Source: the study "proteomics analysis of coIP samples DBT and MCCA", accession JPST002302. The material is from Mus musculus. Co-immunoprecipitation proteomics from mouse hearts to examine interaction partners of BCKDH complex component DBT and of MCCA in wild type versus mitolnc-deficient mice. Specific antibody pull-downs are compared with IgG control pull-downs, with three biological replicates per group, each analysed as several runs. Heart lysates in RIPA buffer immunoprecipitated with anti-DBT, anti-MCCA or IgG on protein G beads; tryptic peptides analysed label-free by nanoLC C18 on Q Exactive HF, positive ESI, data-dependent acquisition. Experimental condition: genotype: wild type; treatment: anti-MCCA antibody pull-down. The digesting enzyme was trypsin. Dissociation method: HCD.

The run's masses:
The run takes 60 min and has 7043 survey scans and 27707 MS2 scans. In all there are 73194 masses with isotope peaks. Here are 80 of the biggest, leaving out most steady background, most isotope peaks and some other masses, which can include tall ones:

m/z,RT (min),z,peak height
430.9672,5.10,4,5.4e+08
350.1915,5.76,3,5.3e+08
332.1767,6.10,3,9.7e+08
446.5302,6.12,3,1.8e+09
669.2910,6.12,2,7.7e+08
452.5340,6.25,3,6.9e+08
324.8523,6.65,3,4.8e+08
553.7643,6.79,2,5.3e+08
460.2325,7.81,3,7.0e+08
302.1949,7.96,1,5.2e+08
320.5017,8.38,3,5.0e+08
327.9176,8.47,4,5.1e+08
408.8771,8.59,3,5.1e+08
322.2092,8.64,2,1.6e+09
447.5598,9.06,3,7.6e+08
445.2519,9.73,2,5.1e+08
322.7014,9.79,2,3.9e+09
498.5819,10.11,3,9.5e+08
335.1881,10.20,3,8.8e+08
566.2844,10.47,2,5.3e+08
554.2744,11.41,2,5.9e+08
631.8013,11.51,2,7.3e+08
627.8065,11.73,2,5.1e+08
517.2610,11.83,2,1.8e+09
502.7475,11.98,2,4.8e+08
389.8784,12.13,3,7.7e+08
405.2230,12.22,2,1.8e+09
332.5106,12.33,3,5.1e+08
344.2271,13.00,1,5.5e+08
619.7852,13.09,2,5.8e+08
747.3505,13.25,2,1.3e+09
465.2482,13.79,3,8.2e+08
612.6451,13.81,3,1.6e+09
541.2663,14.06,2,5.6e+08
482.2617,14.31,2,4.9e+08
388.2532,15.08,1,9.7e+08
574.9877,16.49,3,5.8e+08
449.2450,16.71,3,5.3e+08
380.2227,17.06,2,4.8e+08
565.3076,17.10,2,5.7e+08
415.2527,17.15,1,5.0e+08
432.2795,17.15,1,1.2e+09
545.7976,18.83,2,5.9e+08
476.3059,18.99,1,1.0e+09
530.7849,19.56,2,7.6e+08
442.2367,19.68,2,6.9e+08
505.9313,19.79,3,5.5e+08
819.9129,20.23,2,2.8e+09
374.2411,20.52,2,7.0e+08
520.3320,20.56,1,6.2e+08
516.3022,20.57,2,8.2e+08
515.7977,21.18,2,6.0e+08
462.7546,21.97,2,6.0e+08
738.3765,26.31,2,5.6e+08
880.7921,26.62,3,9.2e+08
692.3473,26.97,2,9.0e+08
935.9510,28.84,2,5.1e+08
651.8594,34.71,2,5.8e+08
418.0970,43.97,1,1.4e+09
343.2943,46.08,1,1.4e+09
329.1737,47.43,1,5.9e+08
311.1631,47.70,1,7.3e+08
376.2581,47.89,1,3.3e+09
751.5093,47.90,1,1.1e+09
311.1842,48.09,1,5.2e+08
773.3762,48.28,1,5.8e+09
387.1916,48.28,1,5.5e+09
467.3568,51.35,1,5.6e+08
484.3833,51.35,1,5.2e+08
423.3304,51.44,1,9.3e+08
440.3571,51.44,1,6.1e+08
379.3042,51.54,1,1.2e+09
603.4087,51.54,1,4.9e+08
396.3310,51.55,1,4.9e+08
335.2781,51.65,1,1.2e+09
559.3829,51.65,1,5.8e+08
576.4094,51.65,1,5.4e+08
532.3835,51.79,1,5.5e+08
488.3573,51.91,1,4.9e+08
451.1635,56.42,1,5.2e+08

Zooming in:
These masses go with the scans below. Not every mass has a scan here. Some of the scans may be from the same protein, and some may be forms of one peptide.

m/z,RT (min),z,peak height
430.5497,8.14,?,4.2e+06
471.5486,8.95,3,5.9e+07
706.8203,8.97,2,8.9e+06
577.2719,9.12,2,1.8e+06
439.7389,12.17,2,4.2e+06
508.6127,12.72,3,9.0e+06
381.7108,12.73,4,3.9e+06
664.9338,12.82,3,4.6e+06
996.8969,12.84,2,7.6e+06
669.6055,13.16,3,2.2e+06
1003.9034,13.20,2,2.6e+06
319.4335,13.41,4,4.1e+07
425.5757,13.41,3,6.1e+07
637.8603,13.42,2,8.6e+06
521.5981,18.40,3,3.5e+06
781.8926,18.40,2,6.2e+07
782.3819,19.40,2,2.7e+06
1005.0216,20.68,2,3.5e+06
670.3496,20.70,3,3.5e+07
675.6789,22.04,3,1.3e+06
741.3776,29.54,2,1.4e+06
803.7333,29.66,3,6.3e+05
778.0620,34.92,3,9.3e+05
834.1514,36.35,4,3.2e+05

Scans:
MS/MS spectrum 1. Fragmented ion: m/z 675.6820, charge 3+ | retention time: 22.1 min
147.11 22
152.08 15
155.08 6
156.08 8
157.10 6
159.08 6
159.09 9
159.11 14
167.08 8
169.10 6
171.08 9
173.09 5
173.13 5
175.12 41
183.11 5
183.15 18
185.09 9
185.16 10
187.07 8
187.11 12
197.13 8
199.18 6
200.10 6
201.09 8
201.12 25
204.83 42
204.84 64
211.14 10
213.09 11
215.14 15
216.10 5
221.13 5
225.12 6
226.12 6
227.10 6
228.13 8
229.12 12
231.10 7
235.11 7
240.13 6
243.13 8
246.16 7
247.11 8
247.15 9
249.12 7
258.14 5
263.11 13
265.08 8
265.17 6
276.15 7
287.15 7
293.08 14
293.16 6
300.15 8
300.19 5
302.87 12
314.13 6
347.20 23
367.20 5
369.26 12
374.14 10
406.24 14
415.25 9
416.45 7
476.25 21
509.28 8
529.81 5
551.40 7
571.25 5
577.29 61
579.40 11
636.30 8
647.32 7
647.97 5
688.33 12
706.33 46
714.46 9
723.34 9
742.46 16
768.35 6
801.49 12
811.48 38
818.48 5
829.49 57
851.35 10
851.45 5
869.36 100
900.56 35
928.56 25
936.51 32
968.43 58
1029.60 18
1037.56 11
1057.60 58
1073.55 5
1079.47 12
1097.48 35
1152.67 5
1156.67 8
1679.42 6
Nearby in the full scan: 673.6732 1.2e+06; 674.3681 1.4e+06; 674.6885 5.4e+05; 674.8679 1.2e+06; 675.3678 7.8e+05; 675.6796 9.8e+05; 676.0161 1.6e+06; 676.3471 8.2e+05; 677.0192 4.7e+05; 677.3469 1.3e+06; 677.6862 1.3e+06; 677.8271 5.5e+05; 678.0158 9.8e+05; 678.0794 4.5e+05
Proposed sequence: LVRPLYSVEVM(diox)ETETAR (very likely, 90%)
Assigned peaks: 155.08 [internal TA-H2O] | 159.11 [internal SV-CO] | 169.10 [internal SV-H2O] | 173.09 [internal TA] | 175.12 [y1] | 183.15 [internal PL-CO] | 185.16 [a2] | 187.11 [internal SV] | 201.12 [internal VE-CO] | 211.14 [internal PL] | 213.09 [internal ET-H2O] | 229.12 [internal VE] | 231.10 [internal ET] | 246.16 [y2] | 263.11 [internal VM(diox)] | 265.08 [internal M(diox)E-CO] | 293.08 [internal M(diox)E] | 347.20 [y3] | 369.26 [b3] | 406.24 [b7-H2O^2] | 415.25 [b7^2] | 476.25 [y4] | 551.40 [a5] | 577.29 [y5] | 579.40 [b5] | 688.33 [y6-H2O] | 706.33 [y6] | 714.46 [a6] | 742.46 [b6] | 801.49 [a7] | 811.48 [b7-H2O] | 829.49 [b7] | 851.35 [y7-H2O] | 869.36 [y7] | 900.56 [a8] | 928.56 [b8] | 968.43 [y8] | 1029.60 [a9] | 1057.60 [b9] | 1079.47 [y9-H2O] | 1097.48 [y9] | 1156.67 [b10]

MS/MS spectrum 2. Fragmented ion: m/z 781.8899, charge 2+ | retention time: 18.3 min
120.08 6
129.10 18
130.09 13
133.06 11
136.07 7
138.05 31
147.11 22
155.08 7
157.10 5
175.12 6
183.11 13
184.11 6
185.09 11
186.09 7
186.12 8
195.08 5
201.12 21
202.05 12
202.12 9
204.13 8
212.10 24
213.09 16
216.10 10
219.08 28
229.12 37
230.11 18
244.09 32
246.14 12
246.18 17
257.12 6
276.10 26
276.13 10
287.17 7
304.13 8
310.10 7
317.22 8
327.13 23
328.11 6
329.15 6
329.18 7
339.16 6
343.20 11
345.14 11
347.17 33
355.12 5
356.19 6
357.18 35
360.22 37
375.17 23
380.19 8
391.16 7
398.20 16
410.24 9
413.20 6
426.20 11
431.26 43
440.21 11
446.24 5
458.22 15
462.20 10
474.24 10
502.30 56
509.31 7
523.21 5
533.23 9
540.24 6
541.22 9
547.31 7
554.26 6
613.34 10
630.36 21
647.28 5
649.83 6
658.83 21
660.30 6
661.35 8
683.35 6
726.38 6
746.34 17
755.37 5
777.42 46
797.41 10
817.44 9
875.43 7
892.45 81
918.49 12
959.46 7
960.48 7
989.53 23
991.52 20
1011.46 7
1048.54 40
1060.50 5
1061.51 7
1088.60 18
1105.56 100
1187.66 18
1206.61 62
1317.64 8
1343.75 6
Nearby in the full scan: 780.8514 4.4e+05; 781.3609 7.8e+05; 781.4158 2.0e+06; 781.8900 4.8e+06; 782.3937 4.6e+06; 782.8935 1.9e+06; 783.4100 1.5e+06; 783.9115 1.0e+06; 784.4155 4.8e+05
Proposed sequence: LDQTGGVDFQAANVK (near certain, 99%)
Assigned peaks: 120.08 [Imm-F] | 129.10 [y1-H2O] | 130.09 [y1-NH3] | 147.11 [y1] | 157.10 [internal GV] | 186.09 [internal AN] | 201.12 [a2] | 202.12 [internal QT-CO] | 212.10 [internal QT-H2O] | 216.10 [internal TGG] | 229.12 [b2] | 230.11 [internal QT] | 244.09 [internal DQ] | 246.18 [y2] | 257.12 [internal AAN] | 276.13 [internal FQ] | 327.13 [internal DQT-H2O] | 329.15 [internal GGVD] | 329.18 [a3] | 339.16 [b3-H2O] | 343.20 [y3-NH3] | 345.14 [internal DQT] | 347.17 [internal FQA] | 356.19 [internal AANV] | 357.18 [b3] | 360.22 [y3] | 391.16 [internal DFQ] | 431.26 [y4] | 440.21 [b4-H2O] | 458.22 [b4] | 462.20 [internal DFQA] | 502.30 [y5] | 554.26 [b6-H2O] | 630.36 [y6] | 658.83 [y13-H2O^2] | 777.42 [y7] | 875.43 [y8-NH3] | 892.45 [y8] | 991.52 [y9] | 1048.54 [y10] | 1105.56 [y11] | 1206.61 [y12] | 1317.64 [y13-NH3]
Probably mixed in: AM(ox)GVVVATGVNTEIGK, 2+, precursor 781.42. Ions: 204.13 [y2] | 219.08 [b2] | 276.10 [b3] | 317.22 [y3] | 375.17 [b4] | 474.24 [b5] | 547.31 [y5] | 661.35 [y6] | 817.44 [y8] | 918.49 [y9] | 989.53 [y10] | 1088.60 [y11] | 1187.66 [y12] | 1343.75 [y14]

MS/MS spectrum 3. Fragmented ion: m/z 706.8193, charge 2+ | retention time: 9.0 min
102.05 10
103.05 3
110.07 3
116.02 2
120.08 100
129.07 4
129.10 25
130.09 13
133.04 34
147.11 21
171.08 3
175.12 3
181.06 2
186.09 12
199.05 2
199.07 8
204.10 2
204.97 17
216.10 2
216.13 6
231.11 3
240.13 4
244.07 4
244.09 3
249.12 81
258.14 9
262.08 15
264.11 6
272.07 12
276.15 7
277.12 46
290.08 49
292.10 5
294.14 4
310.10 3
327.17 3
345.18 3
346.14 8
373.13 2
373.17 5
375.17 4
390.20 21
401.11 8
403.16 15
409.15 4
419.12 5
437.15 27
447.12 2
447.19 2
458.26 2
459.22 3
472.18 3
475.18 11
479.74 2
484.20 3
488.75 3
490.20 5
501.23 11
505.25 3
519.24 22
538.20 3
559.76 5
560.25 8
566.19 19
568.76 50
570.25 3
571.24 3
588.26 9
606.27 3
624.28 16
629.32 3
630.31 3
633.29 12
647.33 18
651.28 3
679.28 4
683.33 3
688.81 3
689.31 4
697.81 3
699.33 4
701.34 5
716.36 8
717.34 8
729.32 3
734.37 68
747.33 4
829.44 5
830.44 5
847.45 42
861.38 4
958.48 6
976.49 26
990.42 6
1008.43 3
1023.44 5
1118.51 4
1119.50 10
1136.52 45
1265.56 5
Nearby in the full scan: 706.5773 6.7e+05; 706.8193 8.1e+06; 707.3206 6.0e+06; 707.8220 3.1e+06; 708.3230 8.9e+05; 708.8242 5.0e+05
Proposed sequence: FEC(cam)EISKENEK (near certain, 99%)
Assigned peaks: 102.05 [Imm-E] | 120.08 [Imm-F] | 129.10 [y1-H2O] | 130.09 [y1-NH3] | 133.04 [Imm-C(cam)] | 147.11 [y1] | 216.10 [internal EN-CO] | 216.13 [internal SK] | 244.09 [internal EN] | 249.12 [a2] | 258.14 [y2-H2O] | 262.08 [internal EC(cam)-CO] | 272.07 [internal EC(cam)-H2O] | 276.15 [y2] | 277.12 [b2] | 290.08 [internal EC(cam)] | 327.17 [internal SKE-H2O] | 345.18 [internal SKE] | 373.13 [internal ENE] | 373.17 [y3-NH3] | 390.20 [y3] | 401.11 [internal EC(cam)E-H2O] | 403.16 [internal C(cam)EI] | 409.15 [a3] | 419.12 [internal EC(cam)E] | 437.15 [b3] | 458.26 [internal EISK] | 459.22 [internal SKEN] | 479.74 [y8-H2O^2] | 488.75 [y8^2] | 490.20 [internal C(cam)EIS] | 501.23 [y4-H2O] | 519.24 [y4] | 538.20 [a4] | 559.76 [y9-H2O^2] | 560.25 [y9-NH3^2] | 566.19 [b4] | 568.76 [y9^2] | 624.28 [y10-H2O^2] | 629.32 [y5-H2O] | 630.31 [y5-NH3] | 633.29 [y10^2] | 647.33 [y5] | 651.28 [a5] | 679.28 [b5] | 697.81 [precursor-H2O^2] | 716.36 [y6-H2O] | 717.34 [y6-NH3] | 734.37 [y6] | 829.44 [y7-H2O] | 847.45 [y7] | 958.48 [y8-H2O] | 976.49 [y8] | 1023.44 [b8] | 1118.51 [y9-H2O] | 1136.52 [y9] | 1265.56 [y10]

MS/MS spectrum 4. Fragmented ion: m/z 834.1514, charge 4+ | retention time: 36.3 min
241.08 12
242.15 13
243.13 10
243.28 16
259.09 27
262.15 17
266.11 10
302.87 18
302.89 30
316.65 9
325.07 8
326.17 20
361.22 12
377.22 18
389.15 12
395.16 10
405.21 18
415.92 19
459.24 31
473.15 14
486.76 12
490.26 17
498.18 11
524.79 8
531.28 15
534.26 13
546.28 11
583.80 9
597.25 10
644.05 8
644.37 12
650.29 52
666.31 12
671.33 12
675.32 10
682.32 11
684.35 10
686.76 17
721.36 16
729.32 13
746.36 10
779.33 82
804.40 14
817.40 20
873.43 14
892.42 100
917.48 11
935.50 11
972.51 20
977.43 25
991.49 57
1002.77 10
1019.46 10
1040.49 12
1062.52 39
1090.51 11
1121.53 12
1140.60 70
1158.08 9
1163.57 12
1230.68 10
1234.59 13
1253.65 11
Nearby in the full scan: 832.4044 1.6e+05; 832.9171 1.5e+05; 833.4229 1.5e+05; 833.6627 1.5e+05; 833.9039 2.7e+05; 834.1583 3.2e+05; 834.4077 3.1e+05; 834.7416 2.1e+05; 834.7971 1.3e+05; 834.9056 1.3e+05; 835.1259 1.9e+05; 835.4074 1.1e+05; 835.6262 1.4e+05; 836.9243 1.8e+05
Proposed sequence: EPPVEFTKPLEDQTVEEEATAVLEC(cam)EVSR with an M+2 precursor (very likely, 85%); other (long shot, 15%)
Assigned peaks: 262.15 [y2] | 316.65 [y5-H2O^2] | 326.17 [internal PVE] | 361.22 [y3] | 377.22 [internal FTK] | 389.15 [internal C(cam)EV] | 405.21 [b4-H2O] | 490.26 [y4] | 534.26 [b5-H2O] | 650.29 [y5] | 682.32 [y12^2] | 779.33 [y6] | 892.42 [y7] | 991.49 [y8] | 1040.49 [b18-H2O^2] | 1062.52 [y9] | 1163.57 [y10] | 1234.59 [y11]

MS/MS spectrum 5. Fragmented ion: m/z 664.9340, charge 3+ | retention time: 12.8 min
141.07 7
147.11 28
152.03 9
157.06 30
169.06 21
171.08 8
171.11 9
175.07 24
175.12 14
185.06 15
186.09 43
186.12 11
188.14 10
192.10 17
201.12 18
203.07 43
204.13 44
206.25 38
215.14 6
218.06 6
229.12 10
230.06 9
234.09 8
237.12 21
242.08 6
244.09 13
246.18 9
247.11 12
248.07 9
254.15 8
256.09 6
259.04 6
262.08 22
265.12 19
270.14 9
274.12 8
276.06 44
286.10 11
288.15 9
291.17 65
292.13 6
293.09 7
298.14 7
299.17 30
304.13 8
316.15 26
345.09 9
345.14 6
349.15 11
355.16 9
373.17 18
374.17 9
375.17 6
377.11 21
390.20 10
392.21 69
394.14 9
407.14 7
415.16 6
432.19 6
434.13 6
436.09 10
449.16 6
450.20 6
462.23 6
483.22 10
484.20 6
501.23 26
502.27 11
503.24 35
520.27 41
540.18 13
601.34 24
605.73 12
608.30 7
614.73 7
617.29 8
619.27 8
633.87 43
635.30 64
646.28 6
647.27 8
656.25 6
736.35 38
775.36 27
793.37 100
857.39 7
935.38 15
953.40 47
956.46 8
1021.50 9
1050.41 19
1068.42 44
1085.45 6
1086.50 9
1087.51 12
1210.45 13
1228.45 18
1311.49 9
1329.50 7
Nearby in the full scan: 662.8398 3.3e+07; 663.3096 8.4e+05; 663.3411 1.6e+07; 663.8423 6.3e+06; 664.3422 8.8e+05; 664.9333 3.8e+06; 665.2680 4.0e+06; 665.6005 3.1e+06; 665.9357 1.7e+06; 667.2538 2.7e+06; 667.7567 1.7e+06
Proposed sequence: SDIGQYTC(cam)DC(cam)GTDQTSGK (near certain, 99%)
Assigned peaks: 147.11 [y1] | 171.11 [internal IG] | 175.07 [a2] | 185.06 [b2-H2O] | 186.09 [internal GQ] | 186.12 [y2-H2O] | 201.12 [internal DI-CO] | 203.07 [b2] | 204.13 [y2] | 218.06 [internal C(cam)G] | 229.12 [internal DI] | 234.09 [internal TC(cam)-CO] | 237.12 [internal YT-CO] | 244.09 [internal DQ] | 247.11 [internal YT-H2O] | 248.07 [internal C(cam)D-CO] | 262.08 [internal TC(cam)] | 265.12 [internal YT] | 276.06 [internal C(cam)D] | 288.15 [a3] | 291.17 [y3] | 292.13 [internal QY] | 298.14 [b3-H2O] | 299.17 [internal IGQ] | 316.15 [b3] | 345.14 [internal TDQ] | 349.15 [internal GQY] | 355.16 [b4-H2O] | 373.17 [b4] | 374.17 [internal QTSG] | 377.11 [internal TC(cam)D] | 392.21 [y4] | 434.13 [internal DC(cam)GT] | 436.09 [internal C(cam)DC(cam)] | 450.20 [internal GQYT] | 462.23 [internal IGQY] | 483.22 [b5-H2O] | 484.20 [b5-NH3] | 501.23 [b5] | 502.27 [y5-H2O] | 503.24 [y5-NH3] | 520.27 [y5] | 540.18 [internal YTC(cam)D] | 605.73 [y11-H2O^2] | 614.73 [y11^2] | 617.29 [y6-H2O] | 635.30 [y6] | 646.28 [b6-H2O] | 647.27 [b6-NH3] | 656.25 [y12-H2O^2] | 736.35 [y7] | 775.36 [y8-H2O] | 793.37 [y8] | 935.38 [y9-H2O] | 953.40 [y9] | 1050.41 [y10-H2O] | 1068.42 [y10] | 1210.45 [y11-H2O] | 1228.45 [y11] | 1311.49 [y12-H2O] | 1329.50 [y12]

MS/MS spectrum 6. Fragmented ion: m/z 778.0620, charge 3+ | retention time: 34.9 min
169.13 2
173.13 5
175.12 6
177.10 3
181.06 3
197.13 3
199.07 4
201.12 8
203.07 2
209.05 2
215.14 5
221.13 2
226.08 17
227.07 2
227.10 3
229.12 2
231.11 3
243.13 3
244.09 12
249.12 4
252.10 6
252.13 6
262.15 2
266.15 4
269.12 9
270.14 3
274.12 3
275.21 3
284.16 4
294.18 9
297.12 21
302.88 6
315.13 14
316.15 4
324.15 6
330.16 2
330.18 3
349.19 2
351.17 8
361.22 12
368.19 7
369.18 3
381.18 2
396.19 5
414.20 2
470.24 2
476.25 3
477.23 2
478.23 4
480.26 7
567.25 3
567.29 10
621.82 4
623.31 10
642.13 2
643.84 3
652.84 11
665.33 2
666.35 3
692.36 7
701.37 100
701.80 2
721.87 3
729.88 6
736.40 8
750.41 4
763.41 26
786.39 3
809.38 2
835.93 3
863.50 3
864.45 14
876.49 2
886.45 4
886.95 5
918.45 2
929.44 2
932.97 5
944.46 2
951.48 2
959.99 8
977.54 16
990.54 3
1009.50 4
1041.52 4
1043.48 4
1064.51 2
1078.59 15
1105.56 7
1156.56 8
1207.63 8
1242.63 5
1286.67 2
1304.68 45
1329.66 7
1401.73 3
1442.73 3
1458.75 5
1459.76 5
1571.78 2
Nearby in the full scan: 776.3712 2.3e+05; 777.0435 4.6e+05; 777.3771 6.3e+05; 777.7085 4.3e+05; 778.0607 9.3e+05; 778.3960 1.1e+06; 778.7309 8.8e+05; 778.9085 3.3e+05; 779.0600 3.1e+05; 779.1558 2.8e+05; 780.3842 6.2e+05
Proposed sequence: ENAVFTVELSHDNIPVSWFK (very likely, 90%)
Assigned peaks: 226.08 [b2-H2O] | 227.07 [b2-NH3] | 244.09 [b2] | 266.15 [internal PVS-H2O] | 284.16 [internal PVS] | 294.18 [y2] | 297.12 [b3-H2O] | 315.13 [b3] | 330.16 [internal TVE] | 396.19 [b4-H2O] | 414.20 [b4] | 470.24 [internal PVSW] | 477.23 [internal FTVE] | 480.26 [y3] | 567.29 [y4] | 621.82 [y10^2] | 665.33 [y11^2] | 721.87 [y12^2] | 763.41 [y6] | 786.39 [y13^2] | 835.93 [y14^2] | 876.49 [y7] | 886.45 [y15^2] | 886.95 [y15^2 isotope] | 918.45 [b17-NH3^2] | 951.48 [y16-NH3^2] | 959.99 [y16^2] | 990.54 [y8] | 1105.56 [y9] | 1242.63 [y10] | 1329.66 [y11] | 1442.73 [y12] | 1571.78 [y13]

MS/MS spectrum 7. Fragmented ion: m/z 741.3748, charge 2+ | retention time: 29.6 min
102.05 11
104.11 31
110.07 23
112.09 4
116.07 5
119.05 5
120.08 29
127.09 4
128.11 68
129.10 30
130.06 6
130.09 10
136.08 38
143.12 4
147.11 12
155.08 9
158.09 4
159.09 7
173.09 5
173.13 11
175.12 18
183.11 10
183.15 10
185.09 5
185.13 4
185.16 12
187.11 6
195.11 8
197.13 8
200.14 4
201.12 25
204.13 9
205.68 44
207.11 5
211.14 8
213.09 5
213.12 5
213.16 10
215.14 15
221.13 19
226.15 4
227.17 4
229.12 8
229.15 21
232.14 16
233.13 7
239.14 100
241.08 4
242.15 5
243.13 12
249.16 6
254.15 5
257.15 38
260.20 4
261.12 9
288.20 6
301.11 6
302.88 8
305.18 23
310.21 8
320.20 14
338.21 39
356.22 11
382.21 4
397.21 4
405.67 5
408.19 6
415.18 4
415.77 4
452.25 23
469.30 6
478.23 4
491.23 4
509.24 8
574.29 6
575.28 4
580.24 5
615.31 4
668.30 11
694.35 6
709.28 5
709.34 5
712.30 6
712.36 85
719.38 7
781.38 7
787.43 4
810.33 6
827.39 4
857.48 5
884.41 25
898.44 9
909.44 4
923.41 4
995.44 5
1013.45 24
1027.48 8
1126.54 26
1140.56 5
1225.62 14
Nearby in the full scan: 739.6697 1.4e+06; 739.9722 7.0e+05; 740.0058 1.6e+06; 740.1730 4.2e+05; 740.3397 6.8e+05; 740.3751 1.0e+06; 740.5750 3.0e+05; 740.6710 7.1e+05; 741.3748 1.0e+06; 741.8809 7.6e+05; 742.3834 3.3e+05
Proposed sequence: (ac)-LTVLEGDPYFTGK (very likely, 85%); other (long shot, 15%)
Assigned peaks: 102.05 [Imm-E] | 120.08 [Imm-F] | 128.11 [a1] | 129.10 [y1-H2O] | 130.09 [y1-NH3] | 136.08 [Imm-Y] | 147.11 [y1] | 173.13 [internal TV-CO] | 183.11 [internal TV-H2O] | 185.09 [internal DP-CO] | 185.16 [internal VL-CO] | 187.11 [y2-NH3] | 201.12 [internal TV] | 204.13 [y2] | 213.09 [internal DP] | 213.16 [internal VL] | 215.14 [internal LE-CO] | 229.15 [a2] | 233.13 [internal PY-CO] | 239.14 [b2-H2O] | 243.13 [internal LE] | 257.15 [b2] | 261.12 [internal PY] | 305.18 [y3] | 338.21 [b3-H2O] | 356.22 [b3] | 408.19 [internal PYF] | 415.18 [internal LEGD] | 452.25 [y4] | 469.30 [b4] | 509.24 [internal PYFT] | 615.31 [y5] | 694.35 [y6-H2O] | 712.36 [y6] | 827.39 [y7] | 884.41 [y8] | 995.44 [y9-H2O] | 1013.45 [y9] | 1126.54 [y10] | 1225.62 [y11]

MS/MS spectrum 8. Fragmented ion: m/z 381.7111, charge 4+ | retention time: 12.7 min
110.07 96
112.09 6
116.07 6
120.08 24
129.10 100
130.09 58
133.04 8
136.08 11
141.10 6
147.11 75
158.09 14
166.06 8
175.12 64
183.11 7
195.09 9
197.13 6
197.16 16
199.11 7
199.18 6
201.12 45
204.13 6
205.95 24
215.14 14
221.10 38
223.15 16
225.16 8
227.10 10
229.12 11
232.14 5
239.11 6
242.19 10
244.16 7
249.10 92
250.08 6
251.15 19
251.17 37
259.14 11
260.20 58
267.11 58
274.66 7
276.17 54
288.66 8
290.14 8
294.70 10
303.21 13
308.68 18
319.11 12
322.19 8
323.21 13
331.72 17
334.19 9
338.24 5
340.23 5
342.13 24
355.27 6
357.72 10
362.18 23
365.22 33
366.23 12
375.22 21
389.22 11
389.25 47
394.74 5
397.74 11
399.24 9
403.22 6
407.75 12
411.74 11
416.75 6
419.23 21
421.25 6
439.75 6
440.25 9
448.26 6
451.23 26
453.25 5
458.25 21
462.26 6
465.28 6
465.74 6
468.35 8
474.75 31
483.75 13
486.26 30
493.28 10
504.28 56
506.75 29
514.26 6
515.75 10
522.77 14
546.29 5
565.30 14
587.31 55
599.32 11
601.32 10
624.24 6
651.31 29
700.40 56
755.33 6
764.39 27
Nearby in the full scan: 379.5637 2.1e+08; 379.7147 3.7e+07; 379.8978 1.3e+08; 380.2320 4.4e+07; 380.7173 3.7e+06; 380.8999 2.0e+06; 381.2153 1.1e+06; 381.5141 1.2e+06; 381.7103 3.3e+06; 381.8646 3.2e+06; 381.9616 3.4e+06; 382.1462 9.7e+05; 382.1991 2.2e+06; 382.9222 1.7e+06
Proposed sequence: KLIIHGC(cam)TPEDIK (near certain, 99%)
Assigned peaks: 110.07 [Imm-H] | 129.10 [y1-H2O] | 130.09 [y1-NH3] | 133.04 [Imm-C(cam)] | 147.11 [y1] | 225.16 [b2-NH3] | 242.19 [b2] | 260.20 [y2] | 294.70 [b5-NH3^2] | 303.21 [b5^2] | 323.21 [b6-NH3^2] | 331.72 [b6^2] | 338.24 [b3-NH3] | 342.13 [internal PED] | 355.27 [b3] | 375.22 [y3] | 403.22 [b7-NH3^2] | 411.74 [b7^2] | 421.25 [internal IIHG] | 453.25 [b8-H2O^2] | 462.26 [b8^2] | 468.35 [b4] | 486.26 [y4-H2O] | 601.32 [y5]
Probably mixed in: LEHIM(ox)DLTR, 3+, precursor 381.86. Ions: 175.12 [y1] | 276.17 [y2] | 389.25 [y3] | 493.28 [b4] | 504.28 [y4] | 651.31 [y5] | 755.33 [b6] | 764.39 [y6]

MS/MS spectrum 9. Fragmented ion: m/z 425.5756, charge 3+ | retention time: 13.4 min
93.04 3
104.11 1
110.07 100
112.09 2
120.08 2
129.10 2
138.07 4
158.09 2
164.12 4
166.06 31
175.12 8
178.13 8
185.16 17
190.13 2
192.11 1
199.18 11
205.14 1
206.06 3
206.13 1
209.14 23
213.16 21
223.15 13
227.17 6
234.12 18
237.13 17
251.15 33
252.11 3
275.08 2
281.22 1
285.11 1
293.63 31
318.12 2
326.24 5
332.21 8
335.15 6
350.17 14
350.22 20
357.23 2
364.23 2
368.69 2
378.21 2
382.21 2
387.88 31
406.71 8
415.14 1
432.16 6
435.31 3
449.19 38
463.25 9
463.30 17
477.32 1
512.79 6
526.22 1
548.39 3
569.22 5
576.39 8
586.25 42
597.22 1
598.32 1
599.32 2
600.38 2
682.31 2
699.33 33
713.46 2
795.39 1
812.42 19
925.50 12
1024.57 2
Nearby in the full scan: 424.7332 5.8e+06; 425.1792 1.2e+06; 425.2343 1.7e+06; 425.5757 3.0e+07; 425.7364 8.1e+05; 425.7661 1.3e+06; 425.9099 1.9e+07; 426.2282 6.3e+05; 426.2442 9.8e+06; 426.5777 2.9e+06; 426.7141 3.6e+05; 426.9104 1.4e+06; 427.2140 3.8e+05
Proposed sequence: IHVLILHNC(cam)R (near certain, 99%)
Assigned peaks: 110.07 [Imm-H] | 112.09 [Imm-R-NH3] | 158.09 [y1-NH3] | 175.12 [y1] | 185.16 [internal VL-CO] | 199.18 [internal LI-CO] | 209.14 [internal HV-CO] | 213.16 [internal VL] | 223.15 [a2] | 227.17 [internal LI] | 237.13 [internal HV] | 251.15 [b2] | 252.11 [internal HN] | 275.08 [internal NC(cam)] | 285.11 [y4-NH3^2] | 293.63 [y4^2] | 318.12 [y2-NH3] | 326.24 [internal VLI] | 332.21 [b3-H2O] | 335.15 [y2] | 350.17 [y5^2] | 350.22 [b3] | 364.23 [internal ILH] | 387.88 [y9^3] | 406.71 [y6^2] | 432.16 [y3-NH3] | 435.31 [a4] | 449.19 [y3] | 463.25 [y7^2] | 463.30 [b4] | 477.32 [internal LILH] | 512.79 [y8^2] | 548.39 [a5] | 569.22 [y4-NH3] | 576.39 [b5] | 586.25 [y4] | 682.31 [y5-NH3] | 699.33 [y5] | 795.39 [y6-NH3] | 812.42 [y6] | 925.50 [y7] | 1024.57 [y8]

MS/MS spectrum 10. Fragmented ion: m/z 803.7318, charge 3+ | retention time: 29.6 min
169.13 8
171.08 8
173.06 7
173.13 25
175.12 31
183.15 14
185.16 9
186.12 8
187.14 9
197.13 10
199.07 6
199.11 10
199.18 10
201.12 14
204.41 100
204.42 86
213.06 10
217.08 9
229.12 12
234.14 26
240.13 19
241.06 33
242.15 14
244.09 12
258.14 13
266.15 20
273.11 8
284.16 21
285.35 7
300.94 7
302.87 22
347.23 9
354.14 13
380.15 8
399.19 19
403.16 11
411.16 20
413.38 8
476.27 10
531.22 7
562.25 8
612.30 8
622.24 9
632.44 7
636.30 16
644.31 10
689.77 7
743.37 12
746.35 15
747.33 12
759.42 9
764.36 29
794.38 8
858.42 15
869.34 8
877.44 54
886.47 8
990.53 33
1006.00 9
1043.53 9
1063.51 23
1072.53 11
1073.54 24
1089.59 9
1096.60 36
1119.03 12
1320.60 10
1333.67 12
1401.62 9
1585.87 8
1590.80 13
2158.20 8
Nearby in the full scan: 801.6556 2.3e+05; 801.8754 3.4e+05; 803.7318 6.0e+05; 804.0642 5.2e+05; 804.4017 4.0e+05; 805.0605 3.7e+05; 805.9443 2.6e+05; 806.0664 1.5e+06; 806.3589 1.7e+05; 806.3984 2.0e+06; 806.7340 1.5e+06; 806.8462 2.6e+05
Proposed sequence: (ac)-LQDYTGVEKDEVILQC(cam)EISK (likely, 80%); other (long shot, 20%)
Assigned peaks: 234.14 [y2] | 240.13 [internal TGV-H2O] | 258.14 [internal TGV] | 266.15 [b2-H2O] | 284.16 [b2] | 347.23 [y3] | 380.15 [internal DYT] | 399.19 [b3] | 403.16 [internal C(cam)EI] | 476.27 [y4] | 531.22 [internal LQC(cam)E] | 562.25 [b4] | 636.30 [y5] | 746.35 [y6-H2O] | 747.33 [y6-NH3] | 764.36 [y6] | 877.44 [y7] | 990.53 [y8] | 1006.00 [y17^2] | 1063.51 [y18^2] | 1089.59 [y9] | 1119.03 [y19-NH3^2] | 1320.60 [b11] | 1333.67 [y11] | 1590.80 [y13]

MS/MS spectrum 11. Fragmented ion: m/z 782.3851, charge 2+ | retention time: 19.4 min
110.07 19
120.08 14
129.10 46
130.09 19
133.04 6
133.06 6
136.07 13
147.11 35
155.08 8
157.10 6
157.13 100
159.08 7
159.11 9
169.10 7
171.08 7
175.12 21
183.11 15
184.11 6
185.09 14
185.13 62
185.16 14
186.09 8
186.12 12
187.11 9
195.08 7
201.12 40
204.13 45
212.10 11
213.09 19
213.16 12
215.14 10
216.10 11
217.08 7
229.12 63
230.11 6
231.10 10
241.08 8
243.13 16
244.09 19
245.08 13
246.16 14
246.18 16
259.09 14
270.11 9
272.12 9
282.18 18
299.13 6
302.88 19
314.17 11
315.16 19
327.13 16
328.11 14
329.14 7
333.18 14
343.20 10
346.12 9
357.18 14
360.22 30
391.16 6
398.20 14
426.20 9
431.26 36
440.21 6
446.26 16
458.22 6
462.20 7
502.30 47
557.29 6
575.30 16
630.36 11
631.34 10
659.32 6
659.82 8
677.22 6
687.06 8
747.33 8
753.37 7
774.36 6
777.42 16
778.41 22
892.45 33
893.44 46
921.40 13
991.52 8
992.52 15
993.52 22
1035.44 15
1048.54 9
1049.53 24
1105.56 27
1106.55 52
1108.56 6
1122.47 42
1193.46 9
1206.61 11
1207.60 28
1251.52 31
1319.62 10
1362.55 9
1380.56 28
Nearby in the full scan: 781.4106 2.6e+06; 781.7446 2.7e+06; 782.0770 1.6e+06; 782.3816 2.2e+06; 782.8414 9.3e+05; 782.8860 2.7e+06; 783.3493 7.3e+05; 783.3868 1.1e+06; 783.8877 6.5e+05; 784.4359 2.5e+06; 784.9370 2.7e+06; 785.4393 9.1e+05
Compared with scan 2, the neutral mass is about 0.99 Da heavier. The peaks in common include that scan's b2, b3, b4, y1, y2, y3, y4 and y5. Shifted by that mass: scan 2's y6 to 631.34, y7 to 778.41, y8 to 893.44, y9 to 992.52, y10 to 1049.53.
Proposed sequence: LDQTGGVDFQ(deam)AANVK (very likely, 90%)
Assigned peaks: 120.08 [Imm-F] | 129.10 [y1-H2O] | 130.09 [y1-NH3] | 147.11 [y1] | 201.12 [a2] | 216.10 [internal TGG] | 229.12 [b2] | 246.18 [y2] | 272.12 [internal GVD] | 315.16 [internal TGGV] | 329.14 [internal GGVD] | 343.20 [y3-NH3] | 357.18 [b3] | 360.22 [y3] | 431.26 [y4] | 440.21 [b4-H2O] | 458.22 [b4] | 502.30 [y5] | 631.34 [y6] | 659.32 [y13-H2O^2] | 659.82 [y13-NH3^2] | 778.41 [y7] | 893.44 [y8] | 992.52 [y9] | 1049.53 [y10] | 1106.55 [y11] | 1207.60 [y12]

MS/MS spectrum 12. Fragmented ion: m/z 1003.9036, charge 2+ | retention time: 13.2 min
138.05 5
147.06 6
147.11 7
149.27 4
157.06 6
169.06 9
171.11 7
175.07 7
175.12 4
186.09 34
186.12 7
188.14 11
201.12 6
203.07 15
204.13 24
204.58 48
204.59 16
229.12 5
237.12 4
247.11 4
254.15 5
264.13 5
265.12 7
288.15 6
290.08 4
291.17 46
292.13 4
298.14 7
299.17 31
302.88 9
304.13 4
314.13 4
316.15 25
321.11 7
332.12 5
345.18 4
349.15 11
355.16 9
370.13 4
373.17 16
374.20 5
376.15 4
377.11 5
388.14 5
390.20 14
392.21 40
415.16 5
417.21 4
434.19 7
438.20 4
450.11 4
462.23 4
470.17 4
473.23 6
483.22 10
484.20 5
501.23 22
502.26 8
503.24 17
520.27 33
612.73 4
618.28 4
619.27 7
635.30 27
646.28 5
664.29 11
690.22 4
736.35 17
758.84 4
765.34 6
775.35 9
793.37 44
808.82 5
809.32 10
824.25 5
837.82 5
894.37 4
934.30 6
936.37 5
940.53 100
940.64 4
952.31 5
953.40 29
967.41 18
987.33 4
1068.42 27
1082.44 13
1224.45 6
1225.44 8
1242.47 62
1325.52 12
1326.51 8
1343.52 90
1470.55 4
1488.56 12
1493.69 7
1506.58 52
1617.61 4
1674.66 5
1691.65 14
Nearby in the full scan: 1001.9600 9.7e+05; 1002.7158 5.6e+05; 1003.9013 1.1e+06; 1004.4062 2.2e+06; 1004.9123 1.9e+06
Compared with scan 5, this peptide measures about 14.01 Da heavier. Shared peaks include scan 5's y3, y4, y5, y6, y7, y8, y9 and y10. Shifted by that mass: scan 5's y11 to 1242.47, y12 to 1343.52.
Proposed sequence: SDIGQYTC(pam)DC(cam)GTDQTSGK (very likely, 90%)
Assigned peaks: 147.11 [y1] | 171.11 [internal IG] | 175.07 [a2] | 186.09 [internal GQ] | 186.12 [y2-H2O] | 201.12 [internal DI-CO] | 203.07 [b2] | 204.13 [y2] | 229.12 [internal DI] | 237.12 [internal YT-CO] | 247.11 [internal YT-H2O] | 264.13 [internal QY-CO] | 265.12 [internal YT] | 288.15 [a3] | 290.08 [internal C(pam)D] | 291.17 [y3] | 292.13 [internal QY] | 298.14 [b3-H2O] | 299.17 [internal IGQ] | 316.15 [b3] | 345.18 [a4] | 349.15 [internal GQY] | 355.16 [b4-H2O] | 373.17 [b4] | 374.20 [y4-H2O] | 392.21 [y4] | 450.11 [internal C(pam)DC(cam)] | 462.23 [internal IGQY] | 473.23 [a5] | 483.22 [b5-H2O] | 484.20 [b5-NH3] | 501.23 [b5] | 502.26 [y5-H2O] | 503.24 [y5-NH3] | 520.27 [y5] | 612.73 [y11-H2O^2] | 635.30 [y6] | 646.28 [b6-H2O] | 664.29 [b6] | 736.35 [y7] | 765.34 [b7] | 775.35 [y8-H2O] | 793.37 [y8] | 808.82 [y14-H2O^2] | 809.32 [y14-NH3^2] | 837.82 [y15-NH3^2] | 936.37 [y9-NH3] | 953.40 [y9] | 1068.42 [y10] | 1224.45 [y11-H2O] | 1225.44 [y11-NH3] | 1242.47 [y11] | 1343.52 [y12] | 1488.56 [y13-H2O] | 1506.58 [y13] | 1617.61 [y14-NH3] | 1691.65 [y15]

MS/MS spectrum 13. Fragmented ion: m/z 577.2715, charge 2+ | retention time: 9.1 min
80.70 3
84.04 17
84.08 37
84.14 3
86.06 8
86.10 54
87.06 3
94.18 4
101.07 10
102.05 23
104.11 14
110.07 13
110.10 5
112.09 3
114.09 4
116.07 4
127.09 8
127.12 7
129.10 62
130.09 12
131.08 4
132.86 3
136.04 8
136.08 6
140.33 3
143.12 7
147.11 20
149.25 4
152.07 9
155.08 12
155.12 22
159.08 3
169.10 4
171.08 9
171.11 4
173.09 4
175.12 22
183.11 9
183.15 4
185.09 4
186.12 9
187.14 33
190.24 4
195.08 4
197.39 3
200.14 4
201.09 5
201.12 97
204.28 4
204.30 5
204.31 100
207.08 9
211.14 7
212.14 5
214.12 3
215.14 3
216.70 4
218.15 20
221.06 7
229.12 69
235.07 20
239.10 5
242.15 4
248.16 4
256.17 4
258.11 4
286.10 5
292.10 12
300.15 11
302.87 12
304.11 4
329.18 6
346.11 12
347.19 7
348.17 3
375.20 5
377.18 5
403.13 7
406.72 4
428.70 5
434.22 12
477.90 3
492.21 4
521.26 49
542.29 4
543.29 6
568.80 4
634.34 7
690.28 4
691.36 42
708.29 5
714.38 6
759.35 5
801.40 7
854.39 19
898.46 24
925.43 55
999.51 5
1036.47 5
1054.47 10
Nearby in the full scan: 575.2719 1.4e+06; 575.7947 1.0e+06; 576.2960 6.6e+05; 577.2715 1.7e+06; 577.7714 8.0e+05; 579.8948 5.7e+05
Proposed sequence: VEAM(diox)GISSEAK (very likely, 90%)
Assigned peaks: 84.04 [Imm-E-H2O] | 84.08 [Imm-K-NH3] | 86.10 [Imm-L/I] | 102.05 [Imm-E] | 129.10 [y1-H2O] | 130.09 [y1-NH3] | 147.11 [y1] | 200.14 [y2-H2O] | 201.12 [a2] | 218.15 [y2] | 229.12 [b2] | 286.10 [internal SSE-H2O] | 292.10 [internal AM(diox)G] | 300.15 [b3] | 304.11 [internal SSE] | 329.18 [y3-H2O] | 347.19 [y3] | 434.22 [y4] | 521.26 [y5] | 634.34 [y6] | 691.36 [y7] | 854.39 [y8] | 925.43 [y9] | 1036.47 [y10-H2O] | 1054.47 [y10]

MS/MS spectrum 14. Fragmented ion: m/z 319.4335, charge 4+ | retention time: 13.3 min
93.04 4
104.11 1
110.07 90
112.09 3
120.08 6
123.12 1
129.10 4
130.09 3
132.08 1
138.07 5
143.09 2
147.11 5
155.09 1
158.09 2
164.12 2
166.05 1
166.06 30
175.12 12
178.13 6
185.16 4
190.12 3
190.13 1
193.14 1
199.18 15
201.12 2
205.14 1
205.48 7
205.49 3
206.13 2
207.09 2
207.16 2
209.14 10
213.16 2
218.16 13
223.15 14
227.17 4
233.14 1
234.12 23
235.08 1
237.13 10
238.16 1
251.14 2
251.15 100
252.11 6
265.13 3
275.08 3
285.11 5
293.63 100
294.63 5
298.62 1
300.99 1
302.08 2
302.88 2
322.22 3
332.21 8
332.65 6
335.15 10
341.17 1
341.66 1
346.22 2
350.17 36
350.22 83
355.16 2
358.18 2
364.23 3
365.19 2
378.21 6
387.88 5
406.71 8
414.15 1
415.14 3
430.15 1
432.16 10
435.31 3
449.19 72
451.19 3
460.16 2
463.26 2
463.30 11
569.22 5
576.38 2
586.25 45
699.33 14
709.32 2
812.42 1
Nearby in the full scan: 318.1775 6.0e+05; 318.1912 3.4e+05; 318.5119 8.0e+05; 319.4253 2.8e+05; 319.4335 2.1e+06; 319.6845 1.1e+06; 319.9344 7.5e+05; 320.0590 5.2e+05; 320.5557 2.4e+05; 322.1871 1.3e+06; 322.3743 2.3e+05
Same neutral mass as scan 9, at another charge and at about the same time. Shared peaks include that scan's y4, y4^2, y5, y5^2, y6, y6^2, y7^2 and y9^3.
Proposed sequence: IHVLILHNC(cam)R (near certain, 99%)
Assigned peaks: 110.07 [Imm-H] | 112.09 [Imm-R-NH3] | 158.09 [y1-NH3] | 175.12 [y1] | 185.16 [internal VL-CO] | 199.18 [internal LI-CO] | 209.14 [internal HV-CO] | 213.16 [internal VL] | 223.15 [a2] | 227.17 [internal LI] | 233.14 [b2-H2O] | 237.13 [internal HV] | 251.15 [b2] | 252.11 [internal HN] | 275.08 [internal NC(cam)] | 285.11 [y4-NH3^2] | 293.63 [y4^2] | 322.22 [a3] | 332.21 [b3-H2O] | 335.15 [y2] | 341.66 [y5-NH3^2] | 350.17 [y5^2] | 350.22 [b3] | 364.23 [internal ILH] | 365.19 [internal LHN] | 387.88 [y9^3] | 406.71 [y6^2] | 432.16 [y3-NH3] | 435.31 [a4] | 449.19 [y3] | 463.26 [y7^2] | 463.30 [b4] | 569.22 [y4-NH3] | 576.38 [b5] | 586.25 [y4] | 699.33 [y5] | 812.42 [y6]

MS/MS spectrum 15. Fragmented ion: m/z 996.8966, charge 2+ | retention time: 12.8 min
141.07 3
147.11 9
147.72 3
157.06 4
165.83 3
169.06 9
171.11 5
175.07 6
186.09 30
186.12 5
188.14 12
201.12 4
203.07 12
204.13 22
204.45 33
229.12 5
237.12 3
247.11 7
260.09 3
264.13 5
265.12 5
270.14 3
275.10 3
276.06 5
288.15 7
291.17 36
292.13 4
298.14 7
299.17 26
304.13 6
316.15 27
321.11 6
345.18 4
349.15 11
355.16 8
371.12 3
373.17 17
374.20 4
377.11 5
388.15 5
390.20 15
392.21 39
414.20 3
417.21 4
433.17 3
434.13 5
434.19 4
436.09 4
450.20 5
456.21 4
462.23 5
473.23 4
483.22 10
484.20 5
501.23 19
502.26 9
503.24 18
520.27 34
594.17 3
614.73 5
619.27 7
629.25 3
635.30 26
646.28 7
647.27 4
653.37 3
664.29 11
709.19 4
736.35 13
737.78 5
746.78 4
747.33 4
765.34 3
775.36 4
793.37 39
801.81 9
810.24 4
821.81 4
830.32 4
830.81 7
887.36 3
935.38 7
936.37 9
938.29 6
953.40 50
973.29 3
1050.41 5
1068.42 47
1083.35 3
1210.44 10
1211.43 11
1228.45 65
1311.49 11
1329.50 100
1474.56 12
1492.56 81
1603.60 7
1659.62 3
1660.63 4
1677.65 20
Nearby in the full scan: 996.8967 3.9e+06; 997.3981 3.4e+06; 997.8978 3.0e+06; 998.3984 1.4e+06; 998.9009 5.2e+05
The same neutral mass as scan 5, at another charge and at about the same time. The peaks in common include scan 5's y6, y7, y8, y9, y10, y11, y11^2 and y12.
Proposed sequence: SDIGQYTC(cam)DC(cam)GTDQTSGK (near certain, 99%)
Assigned peaks: 147.11 [y1] | 171.11 [internal IG] | 175.07 [a2] | 186.09 [internal GQ] | 186.12 [y2-H2O] | 201.12 [internal DI-CO] | 203.07 [b2] | 204.13 [y2] | 229.12 [internal DI] | 237.12 [internal YT-CO] | 247.11 [internal YT-H2O] | 264.13 [internal QY-CO] | 265.12 [internal YT] | 276.06 [internal C(cam)D] | 288.15 [a3] | 291.17 [y3] | 292.13 [internal QY] | 298.14 [b3-H2O] | 299.17 [internal IGQ] | 316.15 [b3] | 345.18 [a4] | 349.15 [internal GQY] | 355.16 [b4-H2O] | 373.17 [b4] | 374.20 [y4-H2O] | 377.11 [internal TC(cam)D] | 392.21 [y4] | 414.20 [internal DIGQ] | 434.13 [internal DC(cam)GT] | 436.09 [internal C(cam)DC(cam)] | 450.20 [internal GQYT] | 462.23 [internal IGQY] | 473.23 [a5] | 483.22 [b5-H2O] | 484.20 [b5-NH3] | 501.23 [b5] | 502.26 [y5-H2O] | 503.24 [y5-NH3] | 520.27 [y5] | 614.73 [y11^2] | 635.30 [y6] | 646.28 [b6-H2O] | 647.27 [b6-NH3] | 664.29 [b6] | 736.35 [y7] | 737.78 [y13-H2O^2] | 746.78 [y13^2] | 747.33 [b7-H2O] | 765.34 [b7] | 775.36 [y8-H2O] | 793.37 [y8] | 801.81 [y14-H2O^2] | 830.32 [y15-H2O^2] | 830.81 [y15-NH3^2] | 887.36 [y16-NH3^2] | 935.38 [y9-H2O] | 936.37 [y9-NH3] | 953.40 [y9] | 1050.41 [y10-H2O] | 1068.42 [y10] | 1210.44 [y11-H2O] | 1211.43 [y11-NH3] | 1228.45 [y11] | 1311.49 [y12-H2O] | 1329.50 [y12] | 1474.56 [y13-H2O] | 1492.56 [y13] | 1603.60 [y14-NH3] | 1659.62 [y15-H2O] | 1660.63 [y15-NH3] | 1677.65 [y15]

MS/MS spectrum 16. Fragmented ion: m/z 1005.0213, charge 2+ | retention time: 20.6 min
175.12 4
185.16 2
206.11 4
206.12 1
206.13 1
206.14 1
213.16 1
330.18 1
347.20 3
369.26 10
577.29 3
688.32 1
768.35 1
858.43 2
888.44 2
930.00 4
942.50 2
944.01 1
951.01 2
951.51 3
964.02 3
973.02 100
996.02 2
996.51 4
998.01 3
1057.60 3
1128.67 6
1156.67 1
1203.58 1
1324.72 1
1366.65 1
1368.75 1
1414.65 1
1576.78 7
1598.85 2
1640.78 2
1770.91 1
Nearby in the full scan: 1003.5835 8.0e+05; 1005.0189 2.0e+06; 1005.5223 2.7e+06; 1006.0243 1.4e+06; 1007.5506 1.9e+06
Compared with scan 1, the neutral mass is about 16.00 Da lighter. Shared peaks include scan 1's b3, b9, b10, y1, y3 and y5.
Proposed sequence: LVRPLYSVEVM(ox)ETETAR (very likely, 90%)
Assigned peaks: 175.12 [y1] | 185.16 [a2] | 213.16 [b2] | 330.18 [y3-NH3] | 347.20 [y3] | 369.26 [b3] | 577.29 [y5] | 688.32 [y6-H2O] | 888.44 [y8-CH4SO] | 973.02 [precursor-CH4SO^2] | 996.02 [precursor-H2O^2] | 996.51 [precursor-NH3^2] | 1057.60 [b9] | 1128.67 [a10] | 1156.67 [b10] | 1203.58 [y11-CH4SO] | 1366.65 [y12-CH4SO] | 1368.75 [b12-CH4SO] | 1576.78 [y14-CH4SO] | 1598.85 [b14-CH4SO] | 1640.78 [y14] | 1770.91 [b16-CH4SO]

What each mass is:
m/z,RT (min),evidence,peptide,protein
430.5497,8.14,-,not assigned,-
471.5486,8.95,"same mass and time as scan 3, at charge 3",FEC(cam)EISKENEK,Ttn
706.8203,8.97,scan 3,FEC(cam)EISKENEK,Ttn
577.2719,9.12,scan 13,VEAM(diox)GISSEAK,Ttn
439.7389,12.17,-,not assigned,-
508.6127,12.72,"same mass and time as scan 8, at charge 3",KLIIHGC(cam)TPEDIK,Ttn
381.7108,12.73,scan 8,KLIIHGC(cam)TPEDIK,Ttn
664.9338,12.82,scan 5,SDIGQYTC(cam)DC(cam)GTDQTSGK,Ttn
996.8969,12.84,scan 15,SDIGQYTC(cam)DC(cam)GTDQTSGK,Ttn
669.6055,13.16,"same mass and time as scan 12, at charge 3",SDIGQYTC(pam)DC(cam)GTDQTSGK,Ttn
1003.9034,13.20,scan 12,SDIGQYTC(pam)DC(cam)GTDQTSGK,Ttn
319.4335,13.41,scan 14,IHVLILHNC(cam)R,Ttn
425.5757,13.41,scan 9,IHVLILHNC(cam)R,Ttn
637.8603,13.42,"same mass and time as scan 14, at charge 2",IHVLILHNC(cam)R,Ttn
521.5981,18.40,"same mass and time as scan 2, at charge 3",LDQTGGVDFQAANVK,Ttn
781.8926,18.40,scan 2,LDQTGGVDFQAANVK,Ttn
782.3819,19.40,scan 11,LDQTGGVDFQ(deam)AANVK,Ttn
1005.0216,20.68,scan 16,LVRPLYSVEVM(ox)ETETAR,Ttn
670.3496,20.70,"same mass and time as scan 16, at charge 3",LVRPLYSVEVM(ox)ETETAR,Ttn
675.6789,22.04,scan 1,LVRPLYSVEVM(diox)ETETAR,Ttn
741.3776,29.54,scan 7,(ac)-LTVLEGDPYFTGK,Ttn
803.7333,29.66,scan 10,(ac)-LQDYTGVEKDEVILQC(cam)EISK (uncertain),"Ttn, if the peptide is right"
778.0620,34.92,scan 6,ENAVFTVELSHDNIPVSWFK,Ttn
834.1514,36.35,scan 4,EPPVEFTKPLEDQTVEEEATAVLEC(cam)EVSR with an M+2 precursor,Ttn

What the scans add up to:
- Scans 1, 2, 3, 4, 5, 6, 7, 8, 9, 11, 12, 13, 14, 15 and 16: 10 peptides of Titin (Ttn, A2ASS6). These scans cover residues 13733-13752, 13789-13812, 13871-13888, 13898-13914, 13949-13973, 14071-14099, 14129-14141 and 14182-14192 of its 35213 residues. Scan 10 may belong here too.